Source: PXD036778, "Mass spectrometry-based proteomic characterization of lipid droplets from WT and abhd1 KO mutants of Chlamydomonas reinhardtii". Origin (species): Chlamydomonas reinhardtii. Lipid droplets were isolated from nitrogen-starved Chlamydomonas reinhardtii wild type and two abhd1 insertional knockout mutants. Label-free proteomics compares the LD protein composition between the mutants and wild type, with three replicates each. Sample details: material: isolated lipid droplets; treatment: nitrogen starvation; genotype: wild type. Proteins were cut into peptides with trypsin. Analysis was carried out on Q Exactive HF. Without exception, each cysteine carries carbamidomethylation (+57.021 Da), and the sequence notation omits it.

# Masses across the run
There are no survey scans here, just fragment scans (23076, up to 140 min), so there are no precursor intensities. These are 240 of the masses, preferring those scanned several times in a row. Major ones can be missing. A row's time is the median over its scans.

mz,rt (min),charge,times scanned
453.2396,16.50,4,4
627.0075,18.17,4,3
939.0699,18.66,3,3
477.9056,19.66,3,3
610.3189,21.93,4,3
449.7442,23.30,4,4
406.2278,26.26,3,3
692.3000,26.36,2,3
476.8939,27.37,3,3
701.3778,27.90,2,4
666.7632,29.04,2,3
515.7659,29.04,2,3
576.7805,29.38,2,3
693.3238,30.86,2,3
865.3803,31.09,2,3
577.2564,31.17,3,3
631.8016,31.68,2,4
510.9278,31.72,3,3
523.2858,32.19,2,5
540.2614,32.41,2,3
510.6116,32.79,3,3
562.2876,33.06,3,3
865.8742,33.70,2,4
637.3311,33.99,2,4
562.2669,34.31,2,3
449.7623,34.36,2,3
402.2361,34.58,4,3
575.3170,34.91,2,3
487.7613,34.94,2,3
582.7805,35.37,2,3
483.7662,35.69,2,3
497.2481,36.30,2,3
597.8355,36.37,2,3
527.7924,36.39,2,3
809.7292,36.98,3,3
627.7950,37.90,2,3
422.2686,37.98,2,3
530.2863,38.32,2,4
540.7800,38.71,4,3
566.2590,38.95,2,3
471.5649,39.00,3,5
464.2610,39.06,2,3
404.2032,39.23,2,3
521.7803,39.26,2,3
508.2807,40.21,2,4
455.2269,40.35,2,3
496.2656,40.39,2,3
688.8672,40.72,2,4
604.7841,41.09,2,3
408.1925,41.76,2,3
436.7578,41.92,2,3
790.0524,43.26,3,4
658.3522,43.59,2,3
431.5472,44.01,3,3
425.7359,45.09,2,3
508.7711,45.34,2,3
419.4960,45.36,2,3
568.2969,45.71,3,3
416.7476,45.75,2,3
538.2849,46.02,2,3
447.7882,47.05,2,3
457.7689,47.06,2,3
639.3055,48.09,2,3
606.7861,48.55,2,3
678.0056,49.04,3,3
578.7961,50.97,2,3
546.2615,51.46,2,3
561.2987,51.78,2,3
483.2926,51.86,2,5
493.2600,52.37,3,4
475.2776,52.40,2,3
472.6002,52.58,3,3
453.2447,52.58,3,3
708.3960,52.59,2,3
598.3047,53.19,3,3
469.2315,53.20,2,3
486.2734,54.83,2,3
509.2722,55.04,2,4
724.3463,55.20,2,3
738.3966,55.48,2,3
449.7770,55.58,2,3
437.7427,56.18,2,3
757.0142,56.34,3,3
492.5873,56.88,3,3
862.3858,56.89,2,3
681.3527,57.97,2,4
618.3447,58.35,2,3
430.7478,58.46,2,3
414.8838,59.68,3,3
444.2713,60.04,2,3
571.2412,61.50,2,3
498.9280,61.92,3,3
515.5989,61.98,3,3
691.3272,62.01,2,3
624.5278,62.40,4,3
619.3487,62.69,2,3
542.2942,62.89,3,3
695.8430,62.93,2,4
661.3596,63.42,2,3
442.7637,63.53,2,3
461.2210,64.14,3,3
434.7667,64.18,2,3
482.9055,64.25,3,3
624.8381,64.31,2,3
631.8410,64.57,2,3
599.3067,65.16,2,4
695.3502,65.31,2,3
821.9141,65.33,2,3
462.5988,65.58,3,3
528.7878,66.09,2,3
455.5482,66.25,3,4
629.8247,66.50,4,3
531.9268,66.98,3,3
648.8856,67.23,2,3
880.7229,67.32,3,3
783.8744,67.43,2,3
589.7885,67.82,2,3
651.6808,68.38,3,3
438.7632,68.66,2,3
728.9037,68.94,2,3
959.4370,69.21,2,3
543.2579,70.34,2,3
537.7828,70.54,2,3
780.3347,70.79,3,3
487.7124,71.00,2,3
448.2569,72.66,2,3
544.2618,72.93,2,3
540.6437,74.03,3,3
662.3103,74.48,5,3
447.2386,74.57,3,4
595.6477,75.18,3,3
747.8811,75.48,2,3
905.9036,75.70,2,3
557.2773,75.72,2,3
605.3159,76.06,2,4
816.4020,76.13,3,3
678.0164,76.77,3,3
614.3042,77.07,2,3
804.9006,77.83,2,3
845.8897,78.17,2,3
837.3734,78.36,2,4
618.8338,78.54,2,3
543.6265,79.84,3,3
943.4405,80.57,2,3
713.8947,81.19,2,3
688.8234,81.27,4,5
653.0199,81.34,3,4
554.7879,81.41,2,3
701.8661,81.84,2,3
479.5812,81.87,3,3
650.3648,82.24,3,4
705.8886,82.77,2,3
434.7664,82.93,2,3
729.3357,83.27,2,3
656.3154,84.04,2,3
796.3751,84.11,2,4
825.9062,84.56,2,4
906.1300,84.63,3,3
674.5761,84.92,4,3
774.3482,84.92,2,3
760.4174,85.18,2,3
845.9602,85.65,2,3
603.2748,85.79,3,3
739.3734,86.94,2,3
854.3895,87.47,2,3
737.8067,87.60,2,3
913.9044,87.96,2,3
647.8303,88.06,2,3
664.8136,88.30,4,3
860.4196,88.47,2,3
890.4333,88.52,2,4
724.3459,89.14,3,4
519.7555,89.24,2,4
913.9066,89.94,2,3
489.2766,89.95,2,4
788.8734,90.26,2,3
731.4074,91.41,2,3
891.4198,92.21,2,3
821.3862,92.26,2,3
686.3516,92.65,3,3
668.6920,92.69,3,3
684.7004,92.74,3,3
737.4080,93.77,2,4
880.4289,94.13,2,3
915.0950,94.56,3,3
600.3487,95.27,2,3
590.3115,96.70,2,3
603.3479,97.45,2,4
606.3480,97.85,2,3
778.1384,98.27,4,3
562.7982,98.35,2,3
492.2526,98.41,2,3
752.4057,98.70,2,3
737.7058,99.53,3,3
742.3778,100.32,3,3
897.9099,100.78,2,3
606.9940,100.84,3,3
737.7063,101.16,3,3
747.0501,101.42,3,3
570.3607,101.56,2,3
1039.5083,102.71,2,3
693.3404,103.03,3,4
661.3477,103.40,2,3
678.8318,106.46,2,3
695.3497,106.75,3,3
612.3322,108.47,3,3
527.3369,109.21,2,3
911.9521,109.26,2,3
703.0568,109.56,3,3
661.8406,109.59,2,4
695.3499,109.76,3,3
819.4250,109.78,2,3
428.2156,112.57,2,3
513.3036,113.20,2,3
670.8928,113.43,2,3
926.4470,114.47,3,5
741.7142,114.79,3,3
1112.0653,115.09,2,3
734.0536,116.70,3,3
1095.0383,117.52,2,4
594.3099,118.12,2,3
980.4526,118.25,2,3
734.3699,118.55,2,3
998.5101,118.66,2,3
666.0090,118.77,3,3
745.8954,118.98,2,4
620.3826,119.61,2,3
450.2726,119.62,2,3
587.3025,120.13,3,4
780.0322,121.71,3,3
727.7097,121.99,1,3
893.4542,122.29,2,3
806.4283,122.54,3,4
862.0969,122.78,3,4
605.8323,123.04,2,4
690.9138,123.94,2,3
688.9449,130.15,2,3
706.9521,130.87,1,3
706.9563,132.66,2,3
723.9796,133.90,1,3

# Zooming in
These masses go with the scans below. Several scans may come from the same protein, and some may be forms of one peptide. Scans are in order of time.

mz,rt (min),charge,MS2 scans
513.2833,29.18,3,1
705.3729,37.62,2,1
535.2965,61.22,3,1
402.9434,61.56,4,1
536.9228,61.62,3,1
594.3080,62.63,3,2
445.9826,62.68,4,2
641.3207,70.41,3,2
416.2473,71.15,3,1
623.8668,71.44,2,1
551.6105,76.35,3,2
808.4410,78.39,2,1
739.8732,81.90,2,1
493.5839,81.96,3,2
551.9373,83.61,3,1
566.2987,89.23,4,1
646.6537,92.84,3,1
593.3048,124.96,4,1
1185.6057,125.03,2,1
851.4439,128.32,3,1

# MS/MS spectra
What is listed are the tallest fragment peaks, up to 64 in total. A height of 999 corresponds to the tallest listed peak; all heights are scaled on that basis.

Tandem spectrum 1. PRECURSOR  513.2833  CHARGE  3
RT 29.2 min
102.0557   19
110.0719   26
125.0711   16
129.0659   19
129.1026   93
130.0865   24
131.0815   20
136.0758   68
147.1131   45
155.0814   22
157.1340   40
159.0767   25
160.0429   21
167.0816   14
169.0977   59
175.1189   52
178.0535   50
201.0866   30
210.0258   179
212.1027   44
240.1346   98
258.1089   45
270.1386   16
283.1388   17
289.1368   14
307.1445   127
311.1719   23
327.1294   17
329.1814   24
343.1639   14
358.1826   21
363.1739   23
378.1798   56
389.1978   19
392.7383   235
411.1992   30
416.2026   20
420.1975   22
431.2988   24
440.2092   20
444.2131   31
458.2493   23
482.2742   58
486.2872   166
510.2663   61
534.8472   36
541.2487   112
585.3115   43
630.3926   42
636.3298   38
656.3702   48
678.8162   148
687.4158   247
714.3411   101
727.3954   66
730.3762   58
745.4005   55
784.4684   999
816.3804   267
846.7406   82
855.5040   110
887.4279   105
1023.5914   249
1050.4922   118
ID: ASAEGVPAAPGGAAGVKK
Match probability: 0.90
Source protein: Uncharacterized protein (CHLRE_09g392430v5, A0A2K3DEA0)
Fragment ions:
* 784.4684 = y9
* 1023.5914 = y12
* 687.4158 = y8
* 392.7383 = y9++
* 855.5040 = y10
* 240.1346 = internal-PAA
* 129.1026 = y1-H2O
* 169.0977 = internal-PA
* 258.1089 = internal-AEG
* 147.1131 = y1
* 212.1027 = b3-H2O
* 630.3926 = y7
* 411.1992 = internal-PGGAAG
* 201.0866 = internal-AE
* 159.0767 = b2
* 130.0865 = y1-NH3
* 431.2988 = y4
* 155.0814 = internal-PG
* 131.0815 = a2
* 102.0557 = imm. E
* 129.0659 = internal-GA
* 283.1388 = internal-APGG

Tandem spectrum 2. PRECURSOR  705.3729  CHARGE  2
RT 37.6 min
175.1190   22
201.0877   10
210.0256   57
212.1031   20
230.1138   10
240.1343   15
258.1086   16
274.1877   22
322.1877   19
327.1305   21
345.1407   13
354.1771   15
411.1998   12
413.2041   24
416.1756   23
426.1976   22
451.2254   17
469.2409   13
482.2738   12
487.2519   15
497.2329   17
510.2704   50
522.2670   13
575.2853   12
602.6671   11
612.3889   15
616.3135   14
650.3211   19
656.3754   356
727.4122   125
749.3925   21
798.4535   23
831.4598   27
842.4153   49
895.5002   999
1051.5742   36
Relative to scan 1, this peptide measures about 128.10 Da lighter. Moved by the same mass: scan 1's y9 to 656.3754 (y8 here), y10 to 727.4122 (y9 here), y12 to 895.5002 (y11 here).
ID: ASAEGVPAAPGGAAGVK
Match probability: 0.90
Source protein: Uncharacterized protein (CHLRE_09g392430v5, A0A2K3DEA0)
Fragment ions:
* 895.5002 = y11
* 656.3754 = y8
* 727.4122 = y9
* 1051.5742 = y13
* 416.1756 = b5
* 798.4535 = y10
* 212.1031 = b3-H2O
* 497.2329 = b6-H2O
* 258.1086 = internal-AEG
* 354.1771 = internal-PGGAA
* 240.1343 = internal-PAA
* 345.1407 = internal-SAEG
* 411.1998 = internal-PGGAAG
* 201.0877 = internal-AE
* 230.1138 = b3

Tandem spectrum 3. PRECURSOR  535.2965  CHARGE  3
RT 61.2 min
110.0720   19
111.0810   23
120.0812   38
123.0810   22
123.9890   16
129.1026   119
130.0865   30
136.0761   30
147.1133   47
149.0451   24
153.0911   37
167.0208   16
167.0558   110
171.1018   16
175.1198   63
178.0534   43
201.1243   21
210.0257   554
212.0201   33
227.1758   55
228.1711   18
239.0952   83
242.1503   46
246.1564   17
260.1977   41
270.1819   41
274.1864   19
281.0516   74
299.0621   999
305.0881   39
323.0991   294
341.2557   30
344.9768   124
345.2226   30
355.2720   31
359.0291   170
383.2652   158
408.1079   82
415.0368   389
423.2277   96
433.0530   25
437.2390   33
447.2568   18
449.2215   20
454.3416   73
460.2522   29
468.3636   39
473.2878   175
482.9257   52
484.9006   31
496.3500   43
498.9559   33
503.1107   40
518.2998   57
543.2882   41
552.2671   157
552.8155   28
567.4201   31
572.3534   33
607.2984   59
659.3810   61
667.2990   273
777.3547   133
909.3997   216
ID: VKLLIQNQDEM(+31.99)IK
Match probability: 0.90
Source protein: ADP,ATP carrier protein (ABT, P27080)
Fragment ions:
* 667.2990 = y5
* 909.3997 = y7
* 552.2671 = y4
* 129.1026 = y1-H2O
* 423.2277 = y3
* 408.1079 = internal-DEM(+31.99)
* 454.3416 = b4
* 518.2998 = b9-NH3++
* 147.1133 = y1
* 260.1977 = y2
* 567.4201 = b5
* 355.2720 = internal-KLL
* 130.0865 = y1-NH3
* 341.2557 = b3
* 228.1711 = b2

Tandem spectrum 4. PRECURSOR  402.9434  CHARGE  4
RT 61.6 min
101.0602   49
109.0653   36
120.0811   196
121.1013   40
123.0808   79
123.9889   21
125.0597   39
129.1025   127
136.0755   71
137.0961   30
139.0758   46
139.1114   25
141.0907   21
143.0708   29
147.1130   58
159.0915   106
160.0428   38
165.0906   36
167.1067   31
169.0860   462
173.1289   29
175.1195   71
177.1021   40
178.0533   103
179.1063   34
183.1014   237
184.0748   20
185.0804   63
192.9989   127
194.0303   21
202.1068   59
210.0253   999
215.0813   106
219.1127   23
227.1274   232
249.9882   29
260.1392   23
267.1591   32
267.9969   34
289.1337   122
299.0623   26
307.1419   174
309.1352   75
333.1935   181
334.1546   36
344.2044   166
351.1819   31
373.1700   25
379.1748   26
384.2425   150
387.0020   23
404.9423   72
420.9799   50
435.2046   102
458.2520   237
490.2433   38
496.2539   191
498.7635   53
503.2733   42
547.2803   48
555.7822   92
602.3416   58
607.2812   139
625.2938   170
ID: M(+15.99)FGFNKDKEYWK
Match probability: 0.99
Source protein: ADP,ATP carrier protein (ABT, P27080)
Fragment ions:
* 120.0811 = imm. F
* 496.2539 = y3
* 333.1935 = y2
* 625.2938 = y4
* 607.2812 = y4-H2O
* 129.1025 = y1-H2O
* 159.0915 = imm. W
* 435.2046 = b4-CH4SO
* 555.7822 = y8++
* 136.0755 = imm. Y
* 147.1130 = y1
* 498.7635 = y7++
* 490.2433 = y7-NH3++
* 373.1700 = internal-DKE

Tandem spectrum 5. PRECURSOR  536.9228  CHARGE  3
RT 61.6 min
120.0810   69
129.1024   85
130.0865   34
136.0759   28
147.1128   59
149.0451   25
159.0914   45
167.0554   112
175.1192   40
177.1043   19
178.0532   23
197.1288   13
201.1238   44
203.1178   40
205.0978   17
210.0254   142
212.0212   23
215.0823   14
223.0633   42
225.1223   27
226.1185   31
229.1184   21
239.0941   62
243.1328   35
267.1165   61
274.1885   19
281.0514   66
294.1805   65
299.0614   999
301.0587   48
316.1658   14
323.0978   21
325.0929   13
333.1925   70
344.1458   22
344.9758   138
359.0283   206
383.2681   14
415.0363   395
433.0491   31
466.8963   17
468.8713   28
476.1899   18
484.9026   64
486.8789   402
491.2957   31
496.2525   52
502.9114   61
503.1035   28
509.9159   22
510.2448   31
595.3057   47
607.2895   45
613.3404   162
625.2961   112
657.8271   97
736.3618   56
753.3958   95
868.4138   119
The same neutral mass as scan 4, in a different charge state and at about the same time. Shared peaks include that scan's y1, y2, y3 and y4.
ID: M(+15.99)FGFNKDKEYWK
Match probability: 0.99
Source protein: ADP,ATP carrier protein (ABT, P27080)
Fragment ions:
* 868.4138 = y6
* 625.2961 = y4
* 657.8271 = y10++
* 753.3958 = y5
* 129.1024 = y1-H2O
* 333.1925 = y2
* 120.0810 = imm. F
* 267.1165 = a2
* 147.1128 = y1
* 736.3618 = y5-NH3
* 496.2525 = y3
* 159.0914 = imm. W
* 607.2895 = y4-H2O
* 130.0865 = y1-NH3
* 136.0759 = imm. Y
* 316.1658 = y2-NH3

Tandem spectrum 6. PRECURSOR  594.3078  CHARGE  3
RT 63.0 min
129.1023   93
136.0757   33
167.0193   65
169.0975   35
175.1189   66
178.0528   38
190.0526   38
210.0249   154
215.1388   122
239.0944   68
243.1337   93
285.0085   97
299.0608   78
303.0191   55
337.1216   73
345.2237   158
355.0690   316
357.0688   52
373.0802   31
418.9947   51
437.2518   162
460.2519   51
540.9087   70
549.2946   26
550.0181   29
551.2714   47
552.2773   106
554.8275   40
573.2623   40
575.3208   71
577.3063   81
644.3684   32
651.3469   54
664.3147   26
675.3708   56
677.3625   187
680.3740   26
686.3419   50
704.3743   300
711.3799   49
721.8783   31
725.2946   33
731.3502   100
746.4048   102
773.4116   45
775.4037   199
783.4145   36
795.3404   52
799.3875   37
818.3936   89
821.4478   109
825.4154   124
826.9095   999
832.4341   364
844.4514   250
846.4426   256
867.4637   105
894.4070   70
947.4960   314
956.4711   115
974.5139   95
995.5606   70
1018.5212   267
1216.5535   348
ID: KGGGDRQFNGLVDVYR
Match probability: 0.90
Source protein: ADP,ATP carrier protein (ABT, P27080)
Fragment ions:
* 826.9095 = y15++
* 437.2518 = y3
* 821.4478 = y7
* 552.2773 = y4
* 818.3936 = y15-NH3++
* 175.1189 = y1
* 651.3469 = y5
* 169.0975 = b2-NH3
* 136.0757 = imm. Y

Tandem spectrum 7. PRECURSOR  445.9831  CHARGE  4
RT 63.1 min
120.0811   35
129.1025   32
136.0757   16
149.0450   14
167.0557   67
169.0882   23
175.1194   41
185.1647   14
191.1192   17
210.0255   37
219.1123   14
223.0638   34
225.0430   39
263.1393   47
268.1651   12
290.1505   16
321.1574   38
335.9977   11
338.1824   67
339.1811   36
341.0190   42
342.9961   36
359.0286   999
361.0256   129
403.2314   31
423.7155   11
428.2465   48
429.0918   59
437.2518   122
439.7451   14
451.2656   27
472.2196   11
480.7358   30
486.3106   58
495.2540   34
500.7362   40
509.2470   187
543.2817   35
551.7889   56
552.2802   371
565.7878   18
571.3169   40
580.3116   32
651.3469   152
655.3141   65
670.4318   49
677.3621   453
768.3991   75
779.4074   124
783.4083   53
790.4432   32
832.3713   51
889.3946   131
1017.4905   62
The same neutral mass as scan 6, at another charge and at about the same time. Shared peaks include scan 6's y1, y3, y4 and y5.
ID: KGGGDRQFNGLVDVYR
Match probability: 0.99
Source protein: ADP,ATP carrier protein (ABT, P27080)
Fragment ions:
* 552.2802 = y4
* 509.2470 = b10++
* 651.3469 = y5
* 437.2518 = y3
* 338.1824 = y2
* 1017.4905 = b10
* 175.1194 = y1
* 500.7362 = b10-NH3++
* 321.1574 = y2-NH3
* 120.0811 = imm. F
* 480.7358 = b9++
* 565.7878 = b11++
* 136.0757 = imm. Y
* 423.7155 = b8++
* 472.2196 = b9-NH3++

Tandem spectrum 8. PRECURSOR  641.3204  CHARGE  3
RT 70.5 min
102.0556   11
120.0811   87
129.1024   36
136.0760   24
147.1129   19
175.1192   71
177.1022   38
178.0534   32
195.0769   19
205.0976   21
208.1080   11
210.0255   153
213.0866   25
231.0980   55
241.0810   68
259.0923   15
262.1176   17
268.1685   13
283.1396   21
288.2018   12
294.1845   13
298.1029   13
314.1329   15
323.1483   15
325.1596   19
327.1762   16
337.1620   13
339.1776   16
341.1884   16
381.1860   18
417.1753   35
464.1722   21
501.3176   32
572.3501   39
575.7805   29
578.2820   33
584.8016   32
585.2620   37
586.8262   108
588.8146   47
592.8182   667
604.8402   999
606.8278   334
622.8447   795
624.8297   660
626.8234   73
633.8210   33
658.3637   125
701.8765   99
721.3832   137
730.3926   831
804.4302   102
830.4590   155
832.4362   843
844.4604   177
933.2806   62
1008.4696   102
ID: EEGFGSLW(+15.99)RGNTANVIR
Match probability: 0.70
Source protein: ADP,ATP carrier protein (ABT, P27080), if the peptide is right
Fragment ions:
* 832.4362 = y15++
* 730.3926 = y13++
* 592.8182 = y10-H2O++
* 844.4604 = y8
* 721.3832 = y13-H2O++
* 658.3637 = y11++
* 701.8765 = y12++
* 120.0811 = imm. F
* 175.1192 = y1
* 241.0810 = b2-H2O
* 231.0980 = a2
* 572.3501 = y5
* 177.1022 = internal-GF-CO
* 501.3176 = y4
* 205.0976 = internal-GF
* 262.1176 = internal-GFG
* 259.0923 = b2
* 298.1029 = b3-H2O
* 288.2018 = y2
* 102.0556 = a1

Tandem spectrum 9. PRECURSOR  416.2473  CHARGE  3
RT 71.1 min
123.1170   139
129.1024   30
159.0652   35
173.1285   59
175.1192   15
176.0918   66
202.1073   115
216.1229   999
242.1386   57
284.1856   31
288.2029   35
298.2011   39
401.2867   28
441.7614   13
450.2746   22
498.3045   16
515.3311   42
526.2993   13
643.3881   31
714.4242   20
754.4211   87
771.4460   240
ID: SLFKGAGANILR
Match probability: 0.99
Source protein: ADP,ATP carrier protein (ABT, P27080)
Fragment ions:
* 771.4460 = y8
* 754.4211 = y8-NH3
* 173.1285 = a2
* 515.3311 = y4
* 288.2029 = y2
* 643.3881 = y6
* 401.2867 = y3
* 450.2746 = y9++
* 714.4242 = y7
* 498.3045 = y4-NH3
* 175.1192 = y1
* 441.7614 = y9-NH3++

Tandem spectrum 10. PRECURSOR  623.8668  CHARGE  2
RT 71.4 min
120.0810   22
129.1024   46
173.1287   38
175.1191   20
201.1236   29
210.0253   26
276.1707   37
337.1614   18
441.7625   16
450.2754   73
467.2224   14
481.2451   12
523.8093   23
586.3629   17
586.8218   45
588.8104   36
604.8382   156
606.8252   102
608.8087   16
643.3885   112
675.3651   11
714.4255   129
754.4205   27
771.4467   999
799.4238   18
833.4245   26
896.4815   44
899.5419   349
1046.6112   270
Same neutral mass as scan 9, in a different charge state and at about the same time. The peaks in common include that scan's y1, y6, y7, y8 and y9++.
ID: SLFKGAGANILR
Match probability: 0.99
Source protein: ADP,ATP carrier protein (ABT, P27080)
Fragment ions:
* 771.4467 = y8
* 899.5419 = y9
* 1046.6112 = y10
* 714.4255 = y7
* 643.3885 = y6
* 450.2754 = y9++
* 173.1287 = a2
* 276.1707 = internal-FK
* 201.1236 = b2
* 754.4205 = y8-NH3
* 523.8093 = y10++
* 120.0810 = imm. F
* 175.1191 = y1
* 586.3629 = y5
* 441.7625 = y9-NH3++

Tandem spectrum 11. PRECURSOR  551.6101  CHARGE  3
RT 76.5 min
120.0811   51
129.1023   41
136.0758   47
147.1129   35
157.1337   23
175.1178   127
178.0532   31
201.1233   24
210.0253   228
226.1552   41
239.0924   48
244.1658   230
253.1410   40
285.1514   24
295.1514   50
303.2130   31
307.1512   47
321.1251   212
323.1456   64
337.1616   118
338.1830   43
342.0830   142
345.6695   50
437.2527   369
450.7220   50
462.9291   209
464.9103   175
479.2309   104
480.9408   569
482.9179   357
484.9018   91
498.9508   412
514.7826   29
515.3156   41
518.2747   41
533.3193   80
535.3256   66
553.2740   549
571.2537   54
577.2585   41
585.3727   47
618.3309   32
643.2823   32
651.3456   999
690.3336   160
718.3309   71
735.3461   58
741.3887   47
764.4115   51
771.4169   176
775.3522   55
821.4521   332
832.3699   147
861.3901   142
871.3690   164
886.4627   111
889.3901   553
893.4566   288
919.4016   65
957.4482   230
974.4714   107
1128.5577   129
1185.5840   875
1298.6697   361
Against scan 6, this peptide measures about 128.09 Da lighter. Recurring here: that scan's y1, y3, y5 and y7.
ID: GGGDRQFNGLVDVYR
Match probability: 0.99
Source protein: ADP,ATP carrier protein (ABT, P27080)
Fragment ions:
* 651.3456 = y5
* 889.3901 = b9
* 437.2527 = y3
* 821.4521 = y7
* 871.3690 = b9-H2O
* 690.3336 = a7
* 832.3699 = b8
* 175.1178 = y1
* 718.3309 = b7
* 571.2537 = b6
* 120.0811 = imm. F
* 741.3887 = y12++
* 136.0758 = imm. Y
* 338.1830 = y2

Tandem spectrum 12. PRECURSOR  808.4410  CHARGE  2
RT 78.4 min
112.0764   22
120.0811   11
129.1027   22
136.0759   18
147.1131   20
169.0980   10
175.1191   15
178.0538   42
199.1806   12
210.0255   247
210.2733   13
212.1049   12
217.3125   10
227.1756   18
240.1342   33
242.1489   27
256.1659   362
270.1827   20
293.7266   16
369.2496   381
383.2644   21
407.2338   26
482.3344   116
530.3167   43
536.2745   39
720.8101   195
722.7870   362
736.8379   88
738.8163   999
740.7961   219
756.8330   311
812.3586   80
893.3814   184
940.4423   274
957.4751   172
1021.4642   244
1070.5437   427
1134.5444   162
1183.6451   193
ID: (+27.99)-VKLLIQNQDEM(+15.99)IK
Match probability: 0.55
Next best: VK(+27.99)LLIQNQDEM(+15.99)IK, probability 0.35
Source protein: ADP,ATP carrier protein (ABT, P27080)
Fragment ions, taking the likeliest candidate:
* 1070.5437 = y9-CH4SO
* 369.2496 = b3
* 256.1659 = b2
* 1021.4642 = y8
* 1134.5444 = y9
* 482.3344 = b4
* 536.2745 = y4
* 407.2338 = y3
* 129.1027 = y1-H2O
* 147.1131 = y1

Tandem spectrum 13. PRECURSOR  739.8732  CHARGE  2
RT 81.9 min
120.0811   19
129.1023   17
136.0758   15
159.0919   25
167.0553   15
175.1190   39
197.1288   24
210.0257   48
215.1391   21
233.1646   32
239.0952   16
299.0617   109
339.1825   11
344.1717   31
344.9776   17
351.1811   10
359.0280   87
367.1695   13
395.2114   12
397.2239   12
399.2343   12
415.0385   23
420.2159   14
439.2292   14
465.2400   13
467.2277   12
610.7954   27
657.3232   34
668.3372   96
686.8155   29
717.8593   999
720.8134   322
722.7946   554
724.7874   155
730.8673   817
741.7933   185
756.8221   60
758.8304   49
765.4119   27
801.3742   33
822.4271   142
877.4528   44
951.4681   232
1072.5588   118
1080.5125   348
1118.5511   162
ID: (+42.01)-TVREEGFGSLWR
Match probability: 0.85
Source protein: ADP,ATP carrier protein (ABT, P27080)
Fragment ions:
* 730.8673 = precursor-H2O++
* 1080.5125 = y9
* 951.4681 = y8
* 1118.5511 = b10
* 822.4271 = y7
* 668.3372 = y11++
* 175.1190 = y1
* 657.3232 = b5
* 344.1717 = y2-NH3
* 765.4119 = y6
* 159.0919 = imm. W
* 215.1391 = a2
* 120.0811 = imm. F
* 467.2277 = y8-H2O++
* 399.2343 = b3

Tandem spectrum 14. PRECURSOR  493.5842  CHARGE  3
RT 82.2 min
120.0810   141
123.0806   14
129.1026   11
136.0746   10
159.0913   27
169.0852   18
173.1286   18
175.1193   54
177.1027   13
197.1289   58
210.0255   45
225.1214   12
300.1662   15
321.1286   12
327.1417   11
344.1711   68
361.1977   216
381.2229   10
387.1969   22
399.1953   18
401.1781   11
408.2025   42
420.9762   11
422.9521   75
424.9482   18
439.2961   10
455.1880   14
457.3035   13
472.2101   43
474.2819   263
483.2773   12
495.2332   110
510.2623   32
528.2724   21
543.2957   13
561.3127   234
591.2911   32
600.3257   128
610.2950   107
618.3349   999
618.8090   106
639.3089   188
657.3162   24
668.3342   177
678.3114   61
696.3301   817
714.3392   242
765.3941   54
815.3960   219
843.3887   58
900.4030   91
The same neutral mass as scan 13, in a different charge state and at about the same time. Shared peaks include that scan's b5, y1, y6 and y11++.
ID: (+42.01)-TVREEGFGSLWR
Match probability: 0.90
Source protein: ADP,ATP carrier protein (ABT, P27080)
Fragment ions:
* 618.3349 = y5
* 696.3301 = b6-H2O
* 474.2819 = y3
* 714.3392 = b6
* 561.3127 = y4
* 361.1977 = y2
* 639.3089 = b5-H2O
* 668.3342 = y11++
* 120.0810 = imm. F
* 600.3257 = y5-H2O
* 610.2950 = y10-NH3++
* 618.8090 = y10++
* 344.1711 = y2-NH3
* 843.3887 = b7-H2O
* 175.1193 = y1
* 765.3941 = y6
* 472.2101 = internal-REEG
* 510.2623 = b4-H2O
* 159.0913 = imm. W
* 657.3162 = b5
* 528.2724 = b4
* 543.2957 = y4-H2O
* 225.1214 = b2-H2O
* 381.2229 = b3-H2O

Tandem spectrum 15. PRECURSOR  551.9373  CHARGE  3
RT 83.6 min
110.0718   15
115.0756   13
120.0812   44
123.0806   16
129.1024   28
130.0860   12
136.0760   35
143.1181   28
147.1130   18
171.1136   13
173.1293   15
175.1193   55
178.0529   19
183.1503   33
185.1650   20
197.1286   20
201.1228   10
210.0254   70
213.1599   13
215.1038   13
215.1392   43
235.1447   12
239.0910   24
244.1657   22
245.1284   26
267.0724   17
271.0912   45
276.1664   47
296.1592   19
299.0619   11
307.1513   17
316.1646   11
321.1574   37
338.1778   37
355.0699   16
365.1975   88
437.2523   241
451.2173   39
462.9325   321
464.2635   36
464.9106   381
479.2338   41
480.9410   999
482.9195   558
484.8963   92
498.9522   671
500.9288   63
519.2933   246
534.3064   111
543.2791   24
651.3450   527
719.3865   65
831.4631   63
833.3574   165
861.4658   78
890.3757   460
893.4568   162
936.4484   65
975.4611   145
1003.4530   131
Against scan 11, this peptide measures about 0.98 Da heavier. The peaks in common include that scan's y1, y2, y3 and y5. Shifted by that mass: scan 11's b8 to 833.3574, b9 to 890.3757.
ID: GGGDRQFN(+0.98)GLVDVYR
Match probability: 0.80
Source protein: ADP,ATP carrier protein (ABT, P27080), if the peptide is right
Fragment ions:
* 651.3450 = y5
* 890.3757 = b9
* 437.2523 = y3
* 833.3574 = b8
* 975.4611 = a10
* 1003.4530 = b10
* 175.1193 = y1
* 120.0812 = imm. F
* 338.1778 = y2
* 321.1574 = y2-NH3
* 136.0760 = imm. Y

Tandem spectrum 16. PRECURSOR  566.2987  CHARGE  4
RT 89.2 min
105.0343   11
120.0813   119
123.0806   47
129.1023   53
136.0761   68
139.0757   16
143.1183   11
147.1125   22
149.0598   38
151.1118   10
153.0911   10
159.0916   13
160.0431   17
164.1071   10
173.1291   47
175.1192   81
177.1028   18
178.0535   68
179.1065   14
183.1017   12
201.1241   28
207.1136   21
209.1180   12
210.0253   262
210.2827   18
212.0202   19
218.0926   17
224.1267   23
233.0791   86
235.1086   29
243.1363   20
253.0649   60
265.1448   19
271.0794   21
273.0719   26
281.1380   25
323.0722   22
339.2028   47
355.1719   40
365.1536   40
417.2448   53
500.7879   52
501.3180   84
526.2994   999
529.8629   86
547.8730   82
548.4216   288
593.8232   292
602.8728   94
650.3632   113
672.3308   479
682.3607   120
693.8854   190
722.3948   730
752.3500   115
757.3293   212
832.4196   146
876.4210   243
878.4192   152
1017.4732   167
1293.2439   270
ID: TVREEGFGSLWRGNTANVIR
Match probability: 0.90
Source protein: ADP,ATP carrier protein (ABT, P27080)
Fragment ions:
* 722.3948 = y13++
* 672.3308 = b6
* 593.8232 = y10++
* 876.4210 = b8
* 693.8854 = y12++
* 120.0813 = imm. F
* 650.3632 = y11++
* 501.3180 = y4
* 175.1192 = y1
* 500.7879 = y9++
* 173.1291 = a2
* 201.1241 = b2
* 159.0916 = imm. W

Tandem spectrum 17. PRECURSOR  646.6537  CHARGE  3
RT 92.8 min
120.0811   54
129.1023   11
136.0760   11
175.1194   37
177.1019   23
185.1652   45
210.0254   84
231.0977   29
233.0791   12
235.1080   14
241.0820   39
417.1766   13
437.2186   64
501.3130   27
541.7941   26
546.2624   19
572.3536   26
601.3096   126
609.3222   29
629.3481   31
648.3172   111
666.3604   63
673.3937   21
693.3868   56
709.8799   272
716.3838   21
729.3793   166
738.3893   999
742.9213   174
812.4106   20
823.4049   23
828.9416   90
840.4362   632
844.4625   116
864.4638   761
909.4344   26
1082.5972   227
ID: EEGFGSLW(+31.99)RGNTANVIR
Match probability: 0.85
Source protein: ADP,ATP carrier protein (ABT, P27080)
Fragment ions:
* 738.3893 = y13++
* 840.4362 = y15++
* 709.8799 = y12++
* 729.3793 = y13-H2O++
* 601.3096 = y10-NH3++
* 844.4625 = y8
* 666.3604 = y11++
* 120.0811 = imm. F
* 241.0820 = b2-H2O
* 175.1194 = y1
* 231.0977 = a2
* 501.3130 = y4
* 572.3536 = y5
* 673.3937 = y6

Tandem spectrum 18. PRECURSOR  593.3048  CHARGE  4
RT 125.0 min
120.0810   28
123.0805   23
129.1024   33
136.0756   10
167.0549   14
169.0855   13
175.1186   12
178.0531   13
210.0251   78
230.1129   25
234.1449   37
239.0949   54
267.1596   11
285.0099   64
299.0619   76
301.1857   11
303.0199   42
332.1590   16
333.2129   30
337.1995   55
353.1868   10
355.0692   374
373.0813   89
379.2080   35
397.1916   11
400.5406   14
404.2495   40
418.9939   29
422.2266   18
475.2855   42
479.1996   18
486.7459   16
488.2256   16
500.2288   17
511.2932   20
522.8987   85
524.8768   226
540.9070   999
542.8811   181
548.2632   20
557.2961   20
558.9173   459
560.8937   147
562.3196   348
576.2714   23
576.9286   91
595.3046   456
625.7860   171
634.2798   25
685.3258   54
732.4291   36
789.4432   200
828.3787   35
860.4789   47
ID: (+42.01)-AKEEKNFM(+15.99)VDFLAGGLSAAVSK
Match probability: 0.90
Source protein: ADP,ATP carrier protein (ABT, P27080)
Fragment ions:
* 562.3196 = y6
* 789.4432 = y9
* 625.7860 = b10++
* 860.4789 = y10
* 475.2855 = y5
* 404.2495 = y4
* 234.1449 = y2
* 732.4291 = y8
* 129.1024 = y1-H2O
* 333.2129 = y3
* 120.0810 = imm. F
* 230.1129 = internal-SAA
* 422.2266 = y10-NH3++
* 500.2288 = b4
* 353.1868 = b3-H2O

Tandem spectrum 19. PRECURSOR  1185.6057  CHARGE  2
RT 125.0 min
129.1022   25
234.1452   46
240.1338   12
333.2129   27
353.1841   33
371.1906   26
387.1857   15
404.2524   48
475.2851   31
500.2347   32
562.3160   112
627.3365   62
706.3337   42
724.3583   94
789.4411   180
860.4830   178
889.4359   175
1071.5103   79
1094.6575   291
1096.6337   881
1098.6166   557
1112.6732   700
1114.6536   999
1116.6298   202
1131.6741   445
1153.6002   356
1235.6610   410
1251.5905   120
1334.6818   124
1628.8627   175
The same neutral mass as scan 18, in a different charge state and at about the same time. The peaks in common include scan 18's b4, y2, y3, y4, y5, y6, y9 and y10.
ID: (+42.01)-AKEEKNFM(+15.99)VDFLAGGLSAAVSK
Match probability: 0.99
Source protein: ADP,ATP carrier protein (ABT, P27080)
Fragment ions:
* 1235.6610 = y13
* 1153.6002 = precursor-CH4SO++
* 789.4411 = y9
* 860.4830 = y10
* 1628.8627 = y16
* 889.4359 = b7
* 562.3160 = y6
* 724.3583 = b6-H2O
* 404.2524 = y4
* 234.1452 = y2
* 353.1841 = b3-H2O
* 500.2347 = b4
* 475.2851 = y5
* 333.2129 = y3
* 371.1906 = b3
* 129.1022 = y1-H2O
* 387.1857 = internal-KEE

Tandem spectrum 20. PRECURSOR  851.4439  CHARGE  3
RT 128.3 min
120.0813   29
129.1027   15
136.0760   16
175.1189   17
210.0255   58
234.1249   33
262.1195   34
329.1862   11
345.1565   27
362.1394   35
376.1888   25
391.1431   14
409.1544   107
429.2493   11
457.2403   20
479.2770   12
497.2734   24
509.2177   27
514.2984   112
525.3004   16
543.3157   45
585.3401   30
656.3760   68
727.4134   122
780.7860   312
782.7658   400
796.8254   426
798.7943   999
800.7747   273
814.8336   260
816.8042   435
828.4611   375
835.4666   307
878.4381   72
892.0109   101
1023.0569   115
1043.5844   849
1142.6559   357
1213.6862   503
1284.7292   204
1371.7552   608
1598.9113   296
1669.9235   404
ID: NFM(+15.99)VDFLAGGLSAAVSKTAAAPIER
Match probability: 0.99
Source protein: ADP,ATP carrier protein (ABT, P27080)
Fragment ions:
* 1043.5844 = y10
* 1371.7552 = y14
* 1213.6862 = y12
* 1669.9235 = y18
* 828.4611 = y8
* 1142.6559 = y11
* 835.4666 = y18++
* 1284.7292 = y13
* 727.4134 = y7
* 1023.0569 = y21++
* 514.2984 = y4
* 409.1544 = b3
* 892.0109 = y19++
* 656.3760 = y6
* 362.1394 = internal-M(+15.99)VD
* 262.1195 = b2
* 234.1249 = a2
* 585.3401 = y5
* 120.0813 = imm. F
* 345.1565 = b3-CH4SO
* 376.1888 = internal-DFL
* 497.2734 = y4-NH3
* 175.1189 = y1
* 391.1431 = b3-H2O

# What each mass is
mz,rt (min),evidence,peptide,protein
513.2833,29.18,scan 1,ASAEGVPAAPGGAAGVKK,Uncharacterized protein (A0A2K3DEA0)
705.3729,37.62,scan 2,ASAEGVPAAPGGAAGVK,Uncharacterized protein (A0A2K3DEA0)
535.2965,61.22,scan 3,VKLLIQNQDEM(+31.99)IK,ABT
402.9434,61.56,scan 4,M(+15.99)FGFNKDKEYWK,ABT
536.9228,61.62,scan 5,M(+15.99)FGFNKDKEYWK,ABT
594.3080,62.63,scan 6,KGGGDRQFNGLVDVYR,ABT
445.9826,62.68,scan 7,KGGGDRQFNGLVDVYR,ABT
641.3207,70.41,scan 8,EEGFGSLW(+15.99)RGNTANVIR (uncertain),"ABT, if the peptide is right"
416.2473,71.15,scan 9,SLFKGAGANILR,ABT
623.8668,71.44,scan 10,SLFKGAGANILR,ABT
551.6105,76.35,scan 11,GGGDRQFNGLVDVYR,ABT
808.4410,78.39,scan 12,(+27.99)-VKLLIQNQDEM(+15.99)IK (site uncertain),ABT
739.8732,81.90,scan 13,(+42.01)-TVREEGFGSLWR,ABT
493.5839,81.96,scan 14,(+42.01)-TVREEGFGSLWR,ABT
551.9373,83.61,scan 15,GGGDRQFN(+0.98)GLVDVYR (uncertain),"ABT, if the peptide is right"
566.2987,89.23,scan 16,TVREEGFGSLWRGNTANVIR,ABT
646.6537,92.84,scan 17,EEGFGSLW(+31.99)RGNTANVIR,ABT
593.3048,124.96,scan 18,(+42.01)-AKEEKNFM(+15.99)VDFLAGGLSAAVSK,ABT
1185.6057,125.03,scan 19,(+42.01)-AKEEKNFM(+15.99)VDFLAGGLSAAVSK,ABT
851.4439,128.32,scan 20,NFM(+15.99)VDFLAGGLSAAVSKTAAAPIER,ABT

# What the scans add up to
- Scans 1 and 2: 2 peptides of Uncharacterized protein (CHLRE_09g392430v5, A0A2K3DEA0). These scans cover residues 303-320 of its 322 residues.
- Scans 3, 4, 5, 6, 7, 9, 10, 11, 12, 13, 14, 16, 17, 18, 19 and 20: 10 peptides of ADP,ATP carrier protein (ABT, P27080). These scans cover residues 2-44, 62-81, 99-110, 149-164 and 269-280 of its 308 residues. Scans 8 and 15 may belong here too.